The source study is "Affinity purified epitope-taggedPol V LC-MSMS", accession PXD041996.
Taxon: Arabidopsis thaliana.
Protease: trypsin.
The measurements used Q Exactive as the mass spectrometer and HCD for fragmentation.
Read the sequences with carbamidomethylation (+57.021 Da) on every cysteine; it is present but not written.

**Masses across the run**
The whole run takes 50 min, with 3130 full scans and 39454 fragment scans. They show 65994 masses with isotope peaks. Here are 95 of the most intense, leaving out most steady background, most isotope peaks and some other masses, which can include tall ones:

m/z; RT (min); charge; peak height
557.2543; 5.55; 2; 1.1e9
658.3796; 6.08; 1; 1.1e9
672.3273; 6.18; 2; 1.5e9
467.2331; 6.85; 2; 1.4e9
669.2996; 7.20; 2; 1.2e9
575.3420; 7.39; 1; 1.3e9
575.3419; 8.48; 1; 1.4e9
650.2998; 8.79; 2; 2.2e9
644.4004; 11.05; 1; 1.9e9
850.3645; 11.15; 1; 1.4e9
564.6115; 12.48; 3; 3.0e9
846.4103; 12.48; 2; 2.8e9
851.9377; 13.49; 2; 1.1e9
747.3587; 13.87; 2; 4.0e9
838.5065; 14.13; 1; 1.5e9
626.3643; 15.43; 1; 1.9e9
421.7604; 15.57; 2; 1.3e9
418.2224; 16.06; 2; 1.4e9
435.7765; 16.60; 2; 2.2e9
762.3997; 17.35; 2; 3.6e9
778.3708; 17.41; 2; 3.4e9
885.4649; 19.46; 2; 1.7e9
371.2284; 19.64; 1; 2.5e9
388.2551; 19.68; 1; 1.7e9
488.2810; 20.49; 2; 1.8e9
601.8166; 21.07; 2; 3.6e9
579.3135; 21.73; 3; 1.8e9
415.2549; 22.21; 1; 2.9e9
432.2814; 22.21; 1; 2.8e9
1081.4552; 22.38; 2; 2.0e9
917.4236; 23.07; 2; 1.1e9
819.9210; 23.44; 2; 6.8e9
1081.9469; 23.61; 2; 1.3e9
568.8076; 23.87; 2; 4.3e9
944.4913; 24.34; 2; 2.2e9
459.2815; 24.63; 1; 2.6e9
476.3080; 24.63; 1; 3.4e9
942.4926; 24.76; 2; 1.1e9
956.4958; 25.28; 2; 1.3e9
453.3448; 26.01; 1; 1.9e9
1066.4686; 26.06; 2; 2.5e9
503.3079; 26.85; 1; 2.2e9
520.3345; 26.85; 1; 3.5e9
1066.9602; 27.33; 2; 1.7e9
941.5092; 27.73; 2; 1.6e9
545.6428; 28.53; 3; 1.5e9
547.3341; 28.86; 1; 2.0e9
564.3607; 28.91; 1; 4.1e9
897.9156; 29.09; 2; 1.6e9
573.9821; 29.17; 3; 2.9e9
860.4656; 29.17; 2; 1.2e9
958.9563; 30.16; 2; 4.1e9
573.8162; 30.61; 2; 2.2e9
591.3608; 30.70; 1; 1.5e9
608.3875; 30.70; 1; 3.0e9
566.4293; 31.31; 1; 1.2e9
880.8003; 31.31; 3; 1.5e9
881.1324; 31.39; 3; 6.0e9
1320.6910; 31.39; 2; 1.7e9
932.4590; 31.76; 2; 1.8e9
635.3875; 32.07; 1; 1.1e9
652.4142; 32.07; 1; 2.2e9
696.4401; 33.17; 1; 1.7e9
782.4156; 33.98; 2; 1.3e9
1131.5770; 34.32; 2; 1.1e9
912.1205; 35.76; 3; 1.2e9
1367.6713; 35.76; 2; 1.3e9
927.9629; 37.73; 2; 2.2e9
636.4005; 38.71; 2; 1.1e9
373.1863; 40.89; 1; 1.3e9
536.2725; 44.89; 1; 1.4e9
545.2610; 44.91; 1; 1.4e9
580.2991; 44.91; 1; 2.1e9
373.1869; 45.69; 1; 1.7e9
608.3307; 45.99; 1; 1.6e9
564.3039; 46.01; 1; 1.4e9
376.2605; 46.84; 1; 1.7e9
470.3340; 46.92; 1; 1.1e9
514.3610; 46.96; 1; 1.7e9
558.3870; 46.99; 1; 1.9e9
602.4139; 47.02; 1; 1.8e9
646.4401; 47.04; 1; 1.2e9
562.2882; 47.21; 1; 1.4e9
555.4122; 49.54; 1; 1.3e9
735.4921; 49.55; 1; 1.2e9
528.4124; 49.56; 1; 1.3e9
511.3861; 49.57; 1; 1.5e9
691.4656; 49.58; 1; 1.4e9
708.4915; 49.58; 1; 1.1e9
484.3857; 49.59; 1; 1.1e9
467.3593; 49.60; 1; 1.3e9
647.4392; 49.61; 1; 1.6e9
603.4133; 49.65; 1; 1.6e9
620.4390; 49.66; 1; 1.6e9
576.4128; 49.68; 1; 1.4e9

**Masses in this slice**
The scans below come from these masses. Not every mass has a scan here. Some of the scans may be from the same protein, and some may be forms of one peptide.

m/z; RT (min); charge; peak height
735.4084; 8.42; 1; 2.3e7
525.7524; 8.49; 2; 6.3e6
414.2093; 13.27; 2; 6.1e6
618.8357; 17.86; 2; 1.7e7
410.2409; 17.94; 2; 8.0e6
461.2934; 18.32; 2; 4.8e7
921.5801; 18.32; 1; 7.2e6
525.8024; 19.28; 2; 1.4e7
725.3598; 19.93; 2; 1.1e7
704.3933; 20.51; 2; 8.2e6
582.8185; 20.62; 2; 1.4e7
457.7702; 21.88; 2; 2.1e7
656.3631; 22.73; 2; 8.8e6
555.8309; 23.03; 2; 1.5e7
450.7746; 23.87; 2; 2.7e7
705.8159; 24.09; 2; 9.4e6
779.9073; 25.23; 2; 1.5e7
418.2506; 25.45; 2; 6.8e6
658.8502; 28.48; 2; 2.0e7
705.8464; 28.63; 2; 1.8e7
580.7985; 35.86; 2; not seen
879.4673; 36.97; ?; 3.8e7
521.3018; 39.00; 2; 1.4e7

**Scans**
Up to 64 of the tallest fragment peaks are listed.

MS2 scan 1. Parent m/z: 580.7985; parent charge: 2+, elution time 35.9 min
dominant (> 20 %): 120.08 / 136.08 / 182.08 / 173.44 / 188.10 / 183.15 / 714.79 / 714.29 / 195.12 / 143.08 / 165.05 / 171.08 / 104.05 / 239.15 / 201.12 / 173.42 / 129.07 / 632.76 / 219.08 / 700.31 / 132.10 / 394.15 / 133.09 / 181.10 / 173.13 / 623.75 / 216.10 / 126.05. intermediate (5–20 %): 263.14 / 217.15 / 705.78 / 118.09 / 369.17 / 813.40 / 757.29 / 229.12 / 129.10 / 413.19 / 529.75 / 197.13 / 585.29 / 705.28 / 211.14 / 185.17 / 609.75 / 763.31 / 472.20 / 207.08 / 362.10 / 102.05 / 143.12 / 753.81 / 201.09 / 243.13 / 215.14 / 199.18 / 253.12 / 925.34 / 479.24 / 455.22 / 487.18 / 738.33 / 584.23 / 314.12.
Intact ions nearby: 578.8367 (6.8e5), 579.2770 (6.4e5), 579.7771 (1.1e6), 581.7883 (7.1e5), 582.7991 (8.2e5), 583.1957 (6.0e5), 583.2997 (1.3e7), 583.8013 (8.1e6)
Interpreted peaks: 102.05 (a1), 104.05 (imm M), 118.09 (y1), 201.12 (a2), 217.15 (y2), 229.12 (b2), 585.29 (b6), 700.31 (b7), 813.40 (b8)
Ranking:
  EVAEGVDLMVV 75%

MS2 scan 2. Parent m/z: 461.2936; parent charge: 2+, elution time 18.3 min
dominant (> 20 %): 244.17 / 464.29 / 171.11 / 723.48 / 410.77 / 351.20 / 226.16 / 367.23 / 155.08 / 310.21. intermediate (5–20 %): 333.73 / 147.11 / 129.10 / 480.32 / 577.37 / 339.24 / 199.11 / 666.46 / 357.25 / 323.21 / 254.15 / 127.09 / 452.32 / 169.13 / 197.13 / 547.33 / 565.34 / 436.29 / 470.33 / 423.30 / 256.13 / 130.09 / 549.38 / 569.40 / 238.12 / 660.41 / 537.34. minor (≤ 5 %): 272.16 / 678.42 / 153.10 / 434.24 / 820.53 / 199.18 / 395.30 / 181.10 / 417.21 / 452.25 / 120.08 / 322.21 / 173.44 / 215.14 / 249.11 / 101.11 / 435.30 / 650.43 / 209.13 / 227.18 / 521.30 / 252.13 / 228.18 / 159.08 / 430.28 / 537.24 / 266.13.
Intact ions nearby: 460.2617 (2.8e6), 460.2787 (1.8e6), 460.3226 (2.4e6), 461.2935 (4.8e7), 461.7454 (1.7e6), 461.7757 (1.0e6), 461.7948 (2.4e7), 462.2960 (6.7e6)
Interpreted peaks: 101.11 (imm K), 127.09 (int PG-CO), 129.10 (y1-H2O), 130.09 (y1-NH3), 147.11 (y1), 155.08 (int PG), 169.13 (int PV-CO), 171.11 (a2), 181.10 (b2-H2O), 197.13 (int PV), 199.11 (b2), 226.16 (y2-H2O), 238.12 (b3-H2O), 244.17 (y2), 252.13 (int PGP), 254.15 (int GPV), 256.13 (b3), 310.21 (int PVI), 333.73 (y6++), 339.24 (y3-H2O), 351.20 (int PGPV), 357.25 (y3), 367.23 (int GPVI), 410.77 (y8++), 423.30 (int PVII), 434.24 (b5-H2O), 452.25 (b5), 452.32 (y4-H2O), 464.29 (int PGPVI), 470.33 (y4), 537.34 (a6), 547.33 (b6-H2O), 565.34 (b6), 569.40 (y5), 577.37 (int PGPVII), 650.43 (a7), 660.41 (b7-H2O), 666.46 (y6), 678.42 (b7), 723.48 (y7), 820.53 (y8)
Ranking:
  TPGPVIIPK 99%

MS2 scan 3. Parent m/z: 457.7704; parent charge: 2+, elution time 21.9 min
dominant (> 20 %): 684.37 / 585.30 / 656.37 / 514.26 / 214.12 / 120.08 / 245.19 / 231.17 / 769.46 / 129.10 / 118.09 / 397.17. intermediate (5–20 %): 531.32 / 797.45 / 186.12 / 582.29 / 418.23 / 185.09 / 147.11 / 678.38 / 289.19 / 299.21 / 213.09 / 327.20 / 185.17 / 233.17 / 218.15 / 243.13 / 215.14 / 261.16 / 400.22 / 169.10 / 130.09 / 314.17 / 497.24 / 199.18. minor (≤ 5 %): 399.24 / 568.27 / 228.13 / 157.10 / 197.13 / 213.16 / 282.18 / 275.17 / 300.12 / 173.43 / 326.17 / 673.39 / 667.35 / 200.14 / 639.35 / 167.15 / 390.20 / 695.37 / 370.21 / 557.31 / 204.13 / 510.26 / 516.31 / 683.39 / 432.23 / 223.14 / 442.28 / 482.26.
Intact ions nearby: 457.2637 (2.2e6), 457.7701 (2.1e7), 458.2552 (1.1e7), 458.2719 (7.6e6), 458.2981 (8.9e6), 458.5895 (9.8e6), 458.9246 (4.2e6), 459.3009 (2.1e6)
Interpreted peaks: 118.09 (y1), 213.16 (y2-H2O), 231.17 (y2), 399.24 (b3), 497.24 (b4-NH3), 514.26 (b4), 557.31 (a5), 568.27 (b5-NH3), 585.30 (b5), 656.37 (a6), 684.37 (b6), 769.46 (a7), 797.45 (b7)
Ranking:
  RIEDAVLV 98%

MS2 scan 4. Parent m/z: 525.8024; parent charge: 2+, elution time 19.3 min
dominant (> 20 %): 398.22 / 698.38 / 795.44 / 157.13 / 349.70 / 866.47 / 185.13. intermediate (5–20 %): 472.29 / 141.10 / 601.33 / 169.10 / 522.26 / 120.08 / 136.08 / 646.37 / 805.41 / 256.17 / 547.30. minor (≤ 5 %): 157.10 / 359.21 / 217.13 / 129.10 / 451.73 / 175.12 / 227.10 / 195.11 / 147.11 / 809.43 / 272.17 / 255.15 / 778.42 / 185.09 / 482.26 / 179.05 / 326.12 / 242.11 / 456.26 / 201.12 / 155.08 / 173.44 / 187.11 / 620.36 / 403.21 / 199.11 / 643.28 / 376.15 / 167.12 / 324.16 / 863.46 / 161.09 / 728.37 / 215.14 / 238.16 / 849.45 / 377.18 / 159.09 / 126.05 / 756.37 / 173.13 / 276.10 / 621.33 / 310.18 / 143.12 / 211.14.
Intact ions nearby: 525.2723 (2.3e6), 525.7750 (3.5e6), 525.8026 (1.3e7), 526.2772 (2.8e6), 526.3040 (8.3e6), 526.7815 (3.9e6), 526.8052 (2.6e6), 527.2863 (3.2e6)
Interpreted peaks: 141.10 (int AP-CO), 157.10 (int SP-CO), 157.13 (a2), 167.12 (b2-H2O), 169.10 (int AP), 173.13 (int LS-CO), 175.12 (y1), 185.09 (int SP), 185.13 (b2), 195.11 (int PP), 199.11 (int PE-CO), 201.12 (int LS), 227.10 (int PE), 238.16 (b3-H2O), 255.15 (y2-NH3), 256.17 (b3), 272.17 (y2), 324.16 (int PPE), 349.70 (y6++), 359.21 (y3), 398.22 (y7++), 472.29 (y4), 601.33 (y5), 621.33 (int PPELSP), 698.38 (y6), 795.44 (y7), 849.45 (y8-NH3), 866.47 (y8)
Ranking:
  AIAPPELSPR 99%

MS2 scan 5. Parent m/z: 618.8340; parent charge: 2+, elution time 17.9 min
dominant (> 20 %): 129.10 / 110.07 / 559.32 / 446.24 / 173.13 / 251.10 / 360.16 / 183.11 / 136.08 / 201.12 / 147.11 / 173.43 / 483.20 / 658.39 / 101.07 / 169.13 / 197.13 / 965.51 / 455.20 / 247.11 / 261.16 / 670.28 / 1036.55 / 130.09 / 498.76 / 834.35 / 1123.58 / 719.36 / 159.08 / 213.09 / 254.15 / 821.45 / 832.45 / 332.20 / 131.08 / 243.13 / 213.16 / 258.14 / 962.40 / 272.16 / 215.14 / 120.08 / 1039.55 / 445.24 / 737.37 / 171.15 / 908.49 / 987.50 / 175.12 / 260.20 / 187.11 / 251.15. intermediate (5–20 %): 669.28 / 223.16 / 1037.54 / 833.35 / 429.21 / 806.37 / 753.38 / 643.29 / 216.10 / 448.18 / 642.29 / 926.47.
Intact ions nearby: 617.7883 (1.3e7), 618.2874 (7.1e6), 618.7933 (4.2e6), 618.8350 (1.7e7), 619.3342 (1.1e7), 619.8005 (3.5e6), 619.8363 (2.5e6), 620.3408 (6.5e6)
Interpreted peaks: 129.10 (y1-H2O), 130.09 (y1-NH3), 136.08 (imm Y), 147.11 (y1), 173.13 (a2), 183.11 (b2-H2O), 201.12 (b2), 216.10 (int SAG), 254.15 (b3-H2O), 261.16 (y2), 272.16 (b3), 332.20 (y3), 429.21 (y4-NH3), 446.24 (y4), 559.32 (y5), 658.39 (y6), 821.45 (y7), 908.49 (y8), 965.51 (y9), 1036.55 (y10), 1123.58 (y11)
Ranking:
  ISAGSYVLNANK 99%

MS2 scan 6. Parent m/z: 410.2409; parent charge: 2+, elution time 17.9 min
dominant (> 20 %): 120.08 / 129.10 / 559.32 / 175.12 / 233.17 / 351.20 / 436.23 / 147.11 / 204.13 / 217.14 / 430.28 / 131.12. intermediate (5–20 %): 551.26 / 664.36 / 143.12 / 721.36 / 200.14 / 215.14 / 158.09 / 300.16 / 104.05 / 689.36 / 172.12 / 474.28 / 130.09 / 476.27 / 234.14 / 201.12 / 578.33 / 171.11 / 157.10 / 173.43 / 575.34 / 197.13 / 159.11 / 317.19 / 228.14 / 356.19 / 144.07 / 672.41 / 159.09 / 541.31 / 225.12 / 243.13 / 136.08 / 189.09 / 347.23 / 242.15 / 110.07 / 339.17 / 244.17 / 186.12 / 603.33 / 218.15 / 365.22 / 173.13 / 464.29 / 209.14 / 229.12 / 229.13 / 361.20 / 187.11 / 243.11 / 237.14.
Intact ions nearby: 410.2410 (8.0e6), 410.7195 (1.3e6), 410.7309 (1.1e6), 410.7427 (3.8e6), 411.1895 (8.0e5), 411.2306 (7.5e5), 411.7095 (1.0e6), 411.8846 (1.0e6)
Interpreted peaks: 120.08 (imm F), 129.10 (y1-H2O), 130.09 (y1-NH3), 147.11 (y1), 186.12 (y2-H2O), 187.11 (y2-NH3), 204.13 (y2), 225.12 (b2-NH3), 242.15 (b2), 339.17 (b3-NH3), 351.20 (y3), 356.19 (b3), 464.29 (y4), 578.33 (y5), 689.36 (y6-NH3)
Ranking:
  LQNLFGK 85%

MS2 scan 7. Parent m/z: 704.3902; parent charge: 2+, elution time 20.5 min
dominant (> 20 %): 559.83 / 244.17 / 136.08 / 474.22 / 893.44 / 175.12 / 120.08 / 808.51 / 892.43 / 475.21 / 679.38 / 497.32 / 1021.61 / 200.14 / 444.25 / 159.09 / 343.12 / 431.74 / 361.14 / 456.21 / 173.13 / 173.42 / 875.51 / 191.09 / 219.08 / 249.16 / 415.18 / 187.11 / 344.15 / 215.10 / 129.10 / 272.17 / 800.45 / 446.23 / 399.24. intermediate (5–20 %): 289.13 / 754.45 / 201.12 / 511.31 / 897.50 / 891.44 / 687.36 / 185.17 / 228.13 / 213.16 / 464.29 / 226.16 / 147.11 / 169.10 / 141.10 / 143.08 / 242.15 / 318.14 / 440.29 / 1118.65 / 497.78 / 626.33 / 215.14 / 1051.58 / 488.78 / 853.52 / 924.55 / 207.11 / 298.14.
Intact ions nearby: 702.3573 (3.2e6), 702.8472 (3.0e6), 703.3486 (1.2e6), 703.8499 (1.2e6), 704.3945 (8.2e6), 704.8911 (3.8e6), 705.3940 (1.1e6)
Interpreted peaks: 129.10 (y1-H2O), 147.11 (y1), 191.09 (a2), 219.08 (b2), 226.16 (y2-H2O), 244.17 (y2), 440.29 (y4), 464.29 (int PPAVV), 511.31 (y10++), 559.83 (y11++), 754.45 (y7), 853.52 (y8), 924.55 (y9), 1021.61 (y10), 1118.65 (y11)
Ranking:
  SMAPPAVVSQPVPK 99%

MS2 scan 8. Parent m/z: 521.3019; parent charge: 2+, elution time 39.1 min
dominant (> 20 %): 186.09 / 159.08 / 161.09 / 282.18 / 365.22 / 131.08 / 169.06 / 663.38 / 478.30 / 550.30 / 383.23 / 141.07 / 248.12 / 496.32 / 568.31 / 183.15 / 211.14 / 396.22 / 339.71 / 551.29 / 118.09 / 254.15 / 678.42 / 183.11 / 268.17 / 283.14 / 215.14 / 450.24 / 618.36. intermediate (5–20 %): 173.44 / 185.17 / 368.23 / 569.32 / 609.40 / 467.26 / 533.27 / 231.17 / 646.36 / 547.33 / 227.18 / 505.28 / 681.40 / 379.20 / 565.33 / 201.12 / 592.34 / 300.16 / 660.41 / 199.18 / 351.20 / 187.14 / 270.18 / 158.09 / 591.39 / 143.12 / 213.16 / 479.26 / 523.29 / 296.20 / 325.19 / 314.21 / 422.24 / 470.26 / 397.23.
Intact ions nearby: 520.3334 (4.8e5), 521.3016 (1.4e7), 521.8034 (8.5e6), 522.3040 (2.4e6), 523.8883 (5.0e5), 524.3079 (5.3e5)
Interpreted peaks: 158.09 (a2), 161.09 (y2), 169.06 (b2-NH3), 186.09 (b2), 248.12 (y3), 282.18 (int PLA), 283.14 (b3), 296.20 (int ILS-H2O), 314.21 (int ILS), 325.19 (int NPL), 368.23 (a4), 379.20 (b4-NH3), 383.23 (int PLAT), 396.22 (b4), 450.24 (b5-NH3), 467.26 (b5), 496.32 (int PLATI), 550.30 (b6-H2O), 568.31 (b6), 609.40 (int PLATIL), 663.38 (b7-H2O), 681.40 (b7)
Ranking:
  ANPLATILSAA 99%

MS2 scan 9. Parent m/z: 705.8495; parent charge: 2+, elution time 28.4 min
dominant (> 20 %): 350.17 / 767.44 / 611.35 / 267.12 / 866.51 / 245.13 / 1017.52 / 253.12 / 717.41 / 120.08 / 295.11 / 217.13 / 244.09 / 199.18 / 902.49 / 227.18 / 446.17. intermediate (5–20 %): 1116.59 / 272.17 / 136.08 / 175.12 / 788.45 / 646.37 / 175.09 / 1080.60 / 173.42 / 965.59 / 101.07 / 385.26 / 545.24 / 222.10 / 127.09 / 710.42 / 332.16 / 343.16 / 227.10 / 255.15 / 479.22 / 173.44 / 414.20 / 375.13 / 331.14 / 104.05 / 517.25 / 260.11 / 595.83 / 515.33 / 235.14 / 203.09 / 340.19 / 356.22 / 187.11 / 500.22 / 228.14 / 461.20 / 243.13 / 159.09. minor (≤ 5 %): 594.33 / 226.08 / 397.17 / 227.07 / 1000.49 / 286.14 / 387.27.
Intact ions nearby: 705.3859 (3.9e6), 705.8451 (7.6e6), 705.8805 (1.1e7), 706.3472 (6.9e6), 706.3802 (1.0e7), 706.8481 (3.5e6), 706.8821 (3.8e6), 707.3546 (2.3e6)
Interpreted peaks: 101.07 (imm Q), 104.05 (imm M), 136.08 (imm Y), 175.12 (y1), 267.12 (a2), 295.11 (b2), 331.14 (int AMQ), 387.27 (y3), 515.33 (y4), 646.37 (y5), 717.41 (y6), 788.45 (y7), 902.49 (y8), 1000.49 (y9-NH3), 1017.52 (y9), 1116.59 (y10)
Ranking:
  MYVDNAAMQLVR 99%

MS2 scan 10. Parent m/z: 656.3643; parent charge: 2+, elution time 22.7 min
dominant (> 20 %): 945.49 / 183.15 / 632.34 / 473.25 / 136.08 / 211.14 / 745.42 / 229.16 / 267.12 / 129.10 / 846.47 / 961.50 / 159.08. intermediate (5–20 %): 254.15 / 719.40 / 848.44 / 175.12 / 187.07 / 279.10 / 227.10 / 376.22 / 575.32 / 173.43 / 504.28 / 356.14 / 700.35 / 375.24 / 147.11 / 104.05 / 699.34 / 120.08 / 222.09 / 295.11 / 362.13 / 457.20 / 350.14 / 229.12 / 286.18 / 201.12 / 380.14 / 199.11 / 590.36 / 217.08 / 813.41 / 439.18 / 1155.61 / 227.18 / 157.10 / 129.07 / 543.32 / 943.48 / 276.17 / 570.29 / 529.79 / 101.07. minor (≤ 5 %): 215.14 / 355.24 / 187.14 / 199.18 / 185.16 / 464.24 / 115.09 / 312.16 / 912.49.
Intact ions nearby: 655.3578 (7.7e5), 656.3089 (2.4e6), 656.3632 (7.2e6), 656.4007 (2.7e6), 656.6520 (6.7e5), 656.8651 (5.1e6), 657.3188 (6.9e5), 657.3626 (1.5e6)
Interpreted peaks: 129.10 (a2), 147.11 (y1), 157.10 (b2), 201.12 (y2-NH3), 254.15 (b3), 356.14 (int PEE), 376.22 (y4), 457.20 (int PEET), 464.24 (y9-H2O++), 473.25 (y9++), 529.79 (y10++), 575.32 (b6-H2O), 590.36 (y6), 719.40 (y7), 848.44 (y8), 945.49 (y9)
Ranking:
  GVPLPEETISAAK 99%

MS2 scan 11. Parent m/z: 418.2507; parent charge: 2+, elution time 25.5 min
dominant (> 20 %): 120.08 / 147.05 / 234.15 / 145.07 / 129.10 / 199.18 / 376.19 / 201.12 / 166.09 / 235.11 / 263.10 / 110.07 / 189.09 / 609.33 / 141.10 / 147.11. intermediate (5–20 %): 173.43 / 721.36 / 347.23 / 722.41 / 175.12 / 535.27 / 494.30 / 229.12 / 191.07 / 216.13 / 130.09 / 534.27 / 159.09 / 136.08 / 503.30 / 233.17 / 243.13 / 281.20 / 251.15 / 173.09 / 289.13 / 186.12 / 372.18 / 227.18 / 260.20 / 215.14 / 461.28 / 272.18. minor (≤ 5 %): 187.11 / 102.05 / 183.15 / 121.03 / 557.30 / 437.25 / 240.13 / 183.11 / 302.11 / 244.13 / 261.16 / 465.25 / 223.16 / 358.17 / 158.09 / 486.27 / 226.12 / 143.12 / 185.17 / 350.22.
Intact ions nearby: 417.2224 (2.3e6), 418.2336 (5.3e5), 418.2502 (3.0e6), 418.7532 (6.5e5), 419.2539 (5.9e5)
Interpreted peaks: 120.08 (imm F), 129.10 (y1-H2O), 130.09 (y1-NH3), 147.11 (y1), 199.18 (a2), 216.13 (y2-H2O), 227.18 (b2), 234.15 (y2), 347.23 (y3), 376.19 (int LDF), 494.30 (y4), 609.33 (y5), 722.41 (y6)
Ranking:
  ILDFISK 95%

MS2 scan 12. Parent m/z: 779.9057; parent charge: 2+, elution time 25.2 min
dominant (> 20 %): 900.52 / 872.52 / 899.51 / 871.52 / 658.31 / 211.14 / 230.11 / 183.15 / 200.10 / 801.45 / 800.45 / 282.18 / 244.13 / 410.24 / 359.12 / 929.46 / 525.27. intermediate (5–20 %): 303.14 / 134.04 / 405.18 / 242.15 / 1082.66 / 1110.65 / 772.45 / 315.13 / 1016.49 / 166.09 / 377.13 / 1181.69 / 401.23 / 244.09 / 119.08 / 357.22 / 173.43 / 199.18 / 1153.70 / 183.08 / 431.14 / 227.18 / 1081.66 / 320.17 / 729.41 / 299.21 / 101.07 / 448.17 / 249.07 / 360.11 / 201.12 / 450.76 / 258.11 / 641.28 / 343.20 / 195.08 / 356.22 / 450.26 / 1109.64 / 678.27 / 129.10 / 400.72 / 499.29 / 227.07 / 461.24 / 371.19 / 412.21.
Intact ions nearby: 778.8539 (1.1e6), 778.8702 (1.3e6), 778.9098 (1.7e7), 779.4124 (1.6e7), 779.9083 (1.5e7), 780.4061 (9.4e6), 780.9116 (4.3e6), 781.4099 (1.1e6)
Interpreted peaks: 101.07 (imm Q), 129.10 (y1-H2O), 201.12 (y2-NH3), 230.11 (b2), 343.20 (b3), 461.24 (y4), 929.46 (y8), 1016.49 (y9)
Ranking:
  TQLSLSPEELDQAK 90%
Probable second peptide in the scan: YRPLAQAVPLAQDD (2+), giving 134.04 (y1), 249.07 (y2), 320.17 (b2), 377.13 (y3), 448.17 (y4), 658.31 (y6), 729.41 (b6), 800.45 (b7), 899.51 (b8), 1109.64 (b10)

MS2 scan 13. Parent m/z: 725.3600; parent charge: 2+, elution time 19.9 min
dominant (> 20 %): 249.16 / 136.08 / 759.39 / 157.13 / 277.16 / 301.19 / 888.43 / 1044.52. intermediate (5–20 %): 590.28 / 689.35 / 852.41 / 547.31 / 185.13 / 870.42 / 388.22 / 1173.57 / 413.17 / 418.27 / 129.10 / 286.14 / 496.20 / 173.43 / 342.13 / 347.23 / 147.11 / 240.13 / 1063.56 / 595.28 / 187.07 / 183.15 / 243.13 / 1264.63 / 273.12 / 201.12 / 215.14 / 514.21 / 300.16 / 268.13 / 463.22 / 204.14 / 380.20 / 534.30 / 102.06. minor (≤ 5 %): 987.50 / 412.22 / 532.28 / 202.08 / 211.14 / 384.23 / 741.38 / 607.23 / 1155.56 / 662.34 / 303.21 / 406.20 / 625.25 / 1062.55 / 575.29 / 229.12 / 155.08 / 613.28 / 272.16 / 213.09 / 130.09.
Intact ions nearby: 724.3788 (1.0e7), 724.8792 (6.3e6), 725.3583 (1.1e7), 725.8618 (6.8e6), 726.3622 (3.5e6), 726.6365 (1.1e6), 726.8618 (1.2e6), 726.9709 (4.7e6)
Interpreted peaks: 102.06 (imm E), 129.10 (y1-H2O), 130.09 (y1-NH3), 136.08 (imm Y), 147.11 (y1), 187.07 (int EG), 201.12 (int TV), 213.09 (int PD), 215.14 (int LE-CO), 229.12 (int VE), 243.13 (int LE), 249.16 (a2), 268.13 (int EGV-H2O), 272.16 (int ATV), 277.16 (b2), 286.14 (int EGV), 300.16 (int LEG), 342.13 (int EPD), 347.23 (y3), 380.20 (y7++), 406.20 (b3), 413.17 (int PDEA), 418.27 (y4), 463.22 (b4), 514.21 (int PDEAT), 547.31 (y5), 613.28 (int PDEATV), 662.34 (y6), 741.38 (y7-H2O), 759.39 (y7), 870.42 (y8-H2O), 888.43 (y8), 987.50 (y9), 1044.52 (y10), 1155.56 (y11-H2O), 1173.57 (y11)
Ranking:
  YLEGVEPDEATVK 99%

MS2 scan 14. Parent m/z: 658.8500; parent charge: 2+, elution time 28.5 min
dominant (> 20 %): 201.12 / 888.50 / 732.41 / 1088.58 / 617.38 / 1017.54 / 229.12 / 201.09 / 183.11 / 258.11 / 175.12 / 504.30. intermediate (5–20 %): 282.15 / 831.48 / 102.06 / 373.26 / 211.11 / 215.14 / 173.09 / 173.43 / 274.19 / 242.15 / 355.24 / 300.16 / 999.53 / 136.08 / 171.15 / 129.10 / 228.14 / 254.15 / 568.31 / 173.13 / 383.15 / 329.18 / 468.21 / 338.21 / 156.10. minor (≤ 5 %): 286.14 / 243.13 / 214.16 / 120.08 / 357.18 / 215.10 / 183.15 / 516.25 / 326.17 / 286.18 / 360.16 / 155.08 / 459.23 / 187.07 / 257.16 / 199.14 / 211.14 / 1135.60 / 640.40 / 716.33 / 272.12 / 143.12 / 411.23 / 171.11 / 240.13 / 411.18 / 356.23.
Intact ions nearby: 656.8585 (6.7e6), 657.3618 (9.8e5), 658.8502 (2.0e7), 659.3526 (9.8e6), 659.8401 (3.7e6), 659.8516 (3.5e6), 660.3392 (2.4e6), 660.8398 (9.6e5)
Interpreted peaks: 102.06 (a1), 143.12 (int VA-CO), 171.11 (int VA), 171.15 (int VV-CO), 173.09 (int AE-CO), 175.12 (y1), 187.07 (int EG), 199.14 (int VV), 201.09 (int AE), 201.12 (a2), 211.11 (b2-H2O), 215.10 (int VD), 229.12 (b2), 257.16 (y2-NH3), 258.11 (int AEG), 272.12 (int GVD), 274.19 (y2), 282.15 (b3-H2O), 286.14 (int EGV), 300.16 (b3), 356.23 (y3-NH3), 357.18 (int VAEG), 360.16 (int DLM), 373.26 (y3), 411.18 (b4-H2O), 459.23 (int VDLM), 468.21 (b5-H2O), 504.30 (y4), 617.38 (y5), 732.41 (y6), 831.48 (y7), 888.50 (y8), 999.53 (y9-H2O), 1017.54 (y9), 1088.58 (y10)
Ranking:
  EVAEGVDLMVVR 99%

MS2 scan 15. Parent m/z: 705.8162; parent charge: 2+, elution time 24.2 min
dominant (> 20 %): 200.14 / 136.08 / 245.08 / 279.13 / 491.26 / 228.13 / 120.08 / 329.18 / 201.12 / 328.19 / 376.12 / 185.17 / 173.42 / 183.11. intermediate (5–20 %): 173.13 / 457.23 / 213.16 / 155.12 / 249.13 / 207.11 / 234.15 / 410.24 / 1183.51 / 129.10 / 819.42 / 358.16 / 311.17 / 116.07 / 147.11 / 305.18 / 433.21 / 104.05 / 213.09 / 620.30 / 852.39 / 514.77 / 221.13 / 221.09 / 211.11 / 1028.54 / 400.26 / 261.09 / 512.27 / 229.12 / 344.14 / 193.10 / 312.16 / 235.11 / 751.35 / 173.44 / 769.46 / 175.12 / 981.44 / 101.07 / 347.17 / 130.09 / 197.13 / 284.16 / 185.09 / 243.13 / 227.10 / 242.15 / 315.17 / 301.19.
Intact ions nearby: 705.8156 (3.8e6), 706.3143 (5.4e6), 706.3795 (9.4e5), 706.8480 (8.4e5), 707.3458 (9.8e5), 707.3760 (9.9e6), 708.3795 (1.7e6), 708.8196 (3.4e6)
Interpreted peaks: 104.05 (imm M), 129.10 (y1-H2O), 130.09 (y1-NH3), 147.11 (y1), 200.14 (a2), 211.11 (b2-NH3), 228.13 (b2), 234.15 (y2), 305.18 (y3), 315.17 (b3), 491.26 (y4), 620.30 (y5), 751.35 (y6), 852.39 (y7), 981.44 (y8), 1183.51 (y10)
Ranking:
  NLSDETMEWASK 99%

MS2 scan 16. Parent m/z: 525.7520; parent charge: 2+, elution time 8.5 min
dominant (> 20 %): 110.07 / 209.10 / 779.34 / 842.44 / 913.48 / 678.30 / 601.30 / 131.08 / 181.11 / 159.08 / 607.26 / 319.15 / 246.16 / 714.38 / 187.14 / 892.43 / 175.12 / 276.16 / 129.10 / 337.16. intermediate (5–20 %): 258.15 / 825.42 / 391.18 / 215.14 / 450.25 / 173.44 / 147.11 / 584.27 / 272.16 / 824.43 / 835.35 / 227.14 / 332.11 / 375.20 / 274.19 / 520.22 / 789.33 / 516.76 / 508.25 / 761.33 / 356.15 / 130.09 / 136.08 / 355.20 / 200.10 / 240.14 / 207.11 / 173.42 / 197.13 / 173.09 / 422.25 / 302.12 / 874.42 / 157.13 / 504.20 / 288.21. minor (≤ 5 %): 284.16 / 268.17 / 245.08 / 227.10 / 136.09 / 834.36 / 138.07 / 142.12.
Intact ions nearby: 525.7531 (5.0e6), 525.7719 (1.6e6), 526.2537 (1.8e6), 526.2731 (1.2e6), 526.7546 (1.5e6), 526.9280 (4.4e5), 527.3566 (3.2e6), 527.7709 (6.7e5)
Interpreted peaks: 129.10 (y1-H2O), 130.09 (y1-NH3), 131.08 (a2), 147.11 (y1), 159.08 (b2), 258.15 (y2-H2O), 272.16 (b3), 276.16 (y2), 332.11 (int SED), 355.20 (b4-H2O), 391.18 (y3), 520.22 (y4), 607.26 (y5), 678.30 (y6), 761.33 (y7-H2O), 779.34 (y7), 874.42 (y8-H2O), 892.43 (y8)
Ranking:
  SALTASEDEK 99%

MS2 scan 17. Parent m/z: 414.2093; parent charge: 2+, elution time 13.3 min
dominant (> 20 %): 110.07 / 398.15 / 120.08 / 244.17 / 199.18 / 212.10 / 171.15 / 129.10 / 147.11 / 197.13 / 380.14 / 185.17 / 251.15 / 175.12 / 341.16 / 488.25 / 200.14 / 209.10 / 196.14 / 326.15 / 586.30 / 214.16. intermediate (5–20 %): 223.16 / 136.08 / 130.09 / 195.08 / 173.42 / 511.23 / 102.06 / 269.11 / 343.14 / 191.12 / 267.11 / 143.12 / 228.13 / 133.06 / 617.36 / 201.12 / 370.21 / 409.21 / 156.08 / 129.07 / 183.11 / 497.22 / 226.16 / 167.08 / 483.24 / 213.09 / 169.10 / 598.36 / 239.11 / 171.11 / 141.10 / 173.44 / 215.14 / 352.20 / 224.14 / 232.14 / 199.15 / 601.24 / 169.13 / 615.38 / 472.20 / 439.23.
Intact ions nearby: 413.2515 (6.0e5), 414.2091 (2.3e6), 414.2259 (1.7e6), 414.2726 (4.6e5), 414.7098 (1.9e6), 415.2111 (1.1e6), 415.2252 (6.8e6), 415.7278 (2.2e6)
Interpreted peaks: 102.06 (imm E), 110.07 (imm H), 133.06 (y1), 199.18 (a2), 341.16 (y3), 472.20 (y4), 601.24 (y5)
Ranking:
  LLEMHAN 60%
  MEHVSPK 5%

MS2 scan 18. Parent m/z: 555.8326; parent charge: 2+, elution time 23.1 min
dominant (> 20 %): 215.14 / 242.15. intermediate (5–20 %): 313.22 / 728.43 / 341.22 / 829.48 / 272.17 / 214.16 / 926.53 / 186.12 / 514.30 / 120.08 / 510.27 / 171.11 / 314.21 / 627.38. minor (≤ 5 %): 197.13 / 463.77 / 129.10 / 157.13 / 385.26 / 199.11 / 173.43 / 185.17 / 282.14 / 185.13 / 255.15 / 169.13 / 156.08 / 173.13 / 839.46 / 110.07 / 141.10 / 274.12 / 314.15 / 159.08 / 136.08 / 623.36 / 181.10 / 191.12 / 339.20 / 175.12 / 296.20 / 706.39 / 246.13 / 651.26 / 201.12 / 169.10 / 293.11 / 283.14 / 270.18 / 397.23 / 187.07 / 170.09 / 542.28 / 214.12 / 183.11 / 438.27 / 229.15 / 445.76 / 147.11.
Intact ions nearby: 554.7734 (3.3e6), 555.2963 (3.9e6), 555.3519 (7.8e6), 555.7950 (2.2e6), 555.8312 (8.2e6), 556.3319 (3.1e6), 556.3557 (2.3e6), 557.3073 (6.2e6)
Interpreted peaks: 157.13 (a2), 175.12 (y1), 185.13 (b2), 255.15 (y2-NH3), 272.17 (y2), 385.26 (y3), 463.77 (y8++), 514.30 (y4), 627.38 (y5), 728.43 (y6), 829.48 (y7), 926.53 (y8)
Ranking:
  IAPTTIEIPR 99%

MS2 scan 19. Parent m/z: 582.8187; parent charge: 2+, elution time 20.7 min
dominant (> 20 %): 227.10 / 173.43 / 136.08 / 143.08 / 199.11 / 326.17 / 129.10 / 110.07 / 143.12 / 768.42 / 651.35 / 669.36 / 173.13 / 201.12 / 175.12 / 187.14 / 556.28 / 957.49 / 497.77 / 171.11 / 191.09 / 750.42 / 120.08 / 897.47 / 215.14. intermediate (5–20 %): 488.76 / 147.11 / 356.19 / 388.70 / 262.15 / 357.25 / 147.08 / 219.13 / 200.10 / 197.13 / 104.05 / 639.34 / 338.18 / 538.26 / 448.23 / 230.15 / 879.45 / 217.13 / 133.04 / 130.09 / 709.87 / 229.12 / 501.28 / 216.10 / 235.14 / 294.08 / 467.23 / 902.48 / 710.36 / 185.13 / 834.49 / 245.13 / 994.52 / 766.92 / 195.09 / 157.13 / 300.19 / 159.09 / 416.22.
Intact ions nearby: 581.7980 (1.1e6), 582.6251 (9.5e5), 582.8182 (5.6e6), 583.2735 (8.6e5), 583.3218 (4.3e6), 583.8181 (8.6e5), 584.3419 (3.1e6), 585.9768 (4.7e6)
Interpreted peaks: 110.07 (imm H), 143.12 (a2), 171.11 (b2), 201.12 (y2-H2O), 219.13 (y2), 326.17 (y6-H2O++), 338.18 (y3-H2O), 356.19 (y3), 467.23 (y4-H2O), 488.76 (y9-H2O++), 497.77 (y9++), 538.26 (y5-H2O), 556.28 (y5), 639.34 (int PEVIAE), 651.35 (y6-H2O), 669.36 (y6), 750.42 (y7-H2O), 768.42 (y7), 879.45 (y8-H2O), 897.47 (y8), 994.52 (y9)
Ranking:
  VAPEVIAEHTV 99%

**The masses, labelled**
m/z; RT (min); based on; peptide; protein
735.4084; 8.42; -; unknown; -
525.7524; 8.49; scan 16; SALTASEDEK; soluble epoxide hydrolase (A0A7G2EFD3)
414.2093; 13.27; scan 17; LLEMHAN (uncertain); CPEFG, if the peptide is right
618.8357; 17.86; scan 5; ISAGSYVLNANK; CPEFG
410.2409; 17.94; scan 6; LQNLFGK; NERD
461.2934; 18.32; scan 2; TPGPVIIPK; soluble epoxide hydrolase (A0A7G2EFD3)
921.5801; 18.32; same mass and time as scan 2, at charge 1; TPGPVIIPK; soluble epoxide hydrolase (A0A7G2EFD3)
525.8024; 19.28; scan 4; AIAPPELSPR; NERD
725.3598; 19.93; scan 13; YLEGVEPDEATVK; CPEFG
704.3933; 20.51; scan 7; SMAPPAVVSQPVPK; NERD
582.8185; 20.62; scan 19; VAPEVIAEHTV; FBA6
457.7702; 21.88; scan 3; RIEDAVLV; IMDH2
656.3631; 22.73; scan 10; GVPLPEETISAAK; IMDH2
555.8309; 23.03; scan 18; IAPTTIEIPR; NERD
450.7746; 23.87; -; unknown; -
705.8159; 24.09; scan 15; NLSDETMEWASK; NERD
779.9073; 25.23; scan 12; TQLSLSPEELDQAK; NERD
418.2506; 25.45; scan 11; ILDFISK; soluble epoxide hydrolase (A0A7G2EFD3)
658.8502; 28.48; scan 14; EVAEGVDLMVVR; IMDH2
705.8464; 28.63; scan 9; MYVDNAAMQLVR; IMDH2 (or a close relative)
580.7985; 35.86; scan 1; EVAEGVDLMVV (uncertain); IMDH2, if the peptide is right
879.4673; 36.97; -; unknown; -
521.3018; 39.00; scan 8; ANPLATILSAA; IMDH2 (or a close relative)

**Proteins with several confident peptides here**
- Scans 2, 11 and 16: 3 peptides of soluble epoxide hydrolase (AT9943_LOCUS7772, A0A7G2EFD3). These scans cover residues 87-96, 185-193 and 314-320 of its 321 residues.
- Scans 3, 8, 9, 10 and 14: 5 peptides of 3-isopropylmalate dehydrogenase 2, chloroplastic (IMDH2, P93832). These scans cover residues 92-104, 163-174, 261-272, 333-343 and 358-365 of its 405 residues. 2 of the peptides could also come from a close relative. Scan 1 may belong here too.
- Scans 4, 6, 7, 12, 15 and 18: 6 peptides of Zinc finger CCCH domain-containing protein 19 (NERD, Q9SIV5). These scans cover residues 729-742, 799-810, 860-866, 1274-1283, 1289-1302 and 1400-1409 of its 1773 residues.
- Scans 5 and 13: 2 peptides of Elongation factor G, chloroplastic (CPEFG, Q9SI75). These scans cover residues 316-328 and 422-433 of its 783 residues. Scan 17 may belong here too.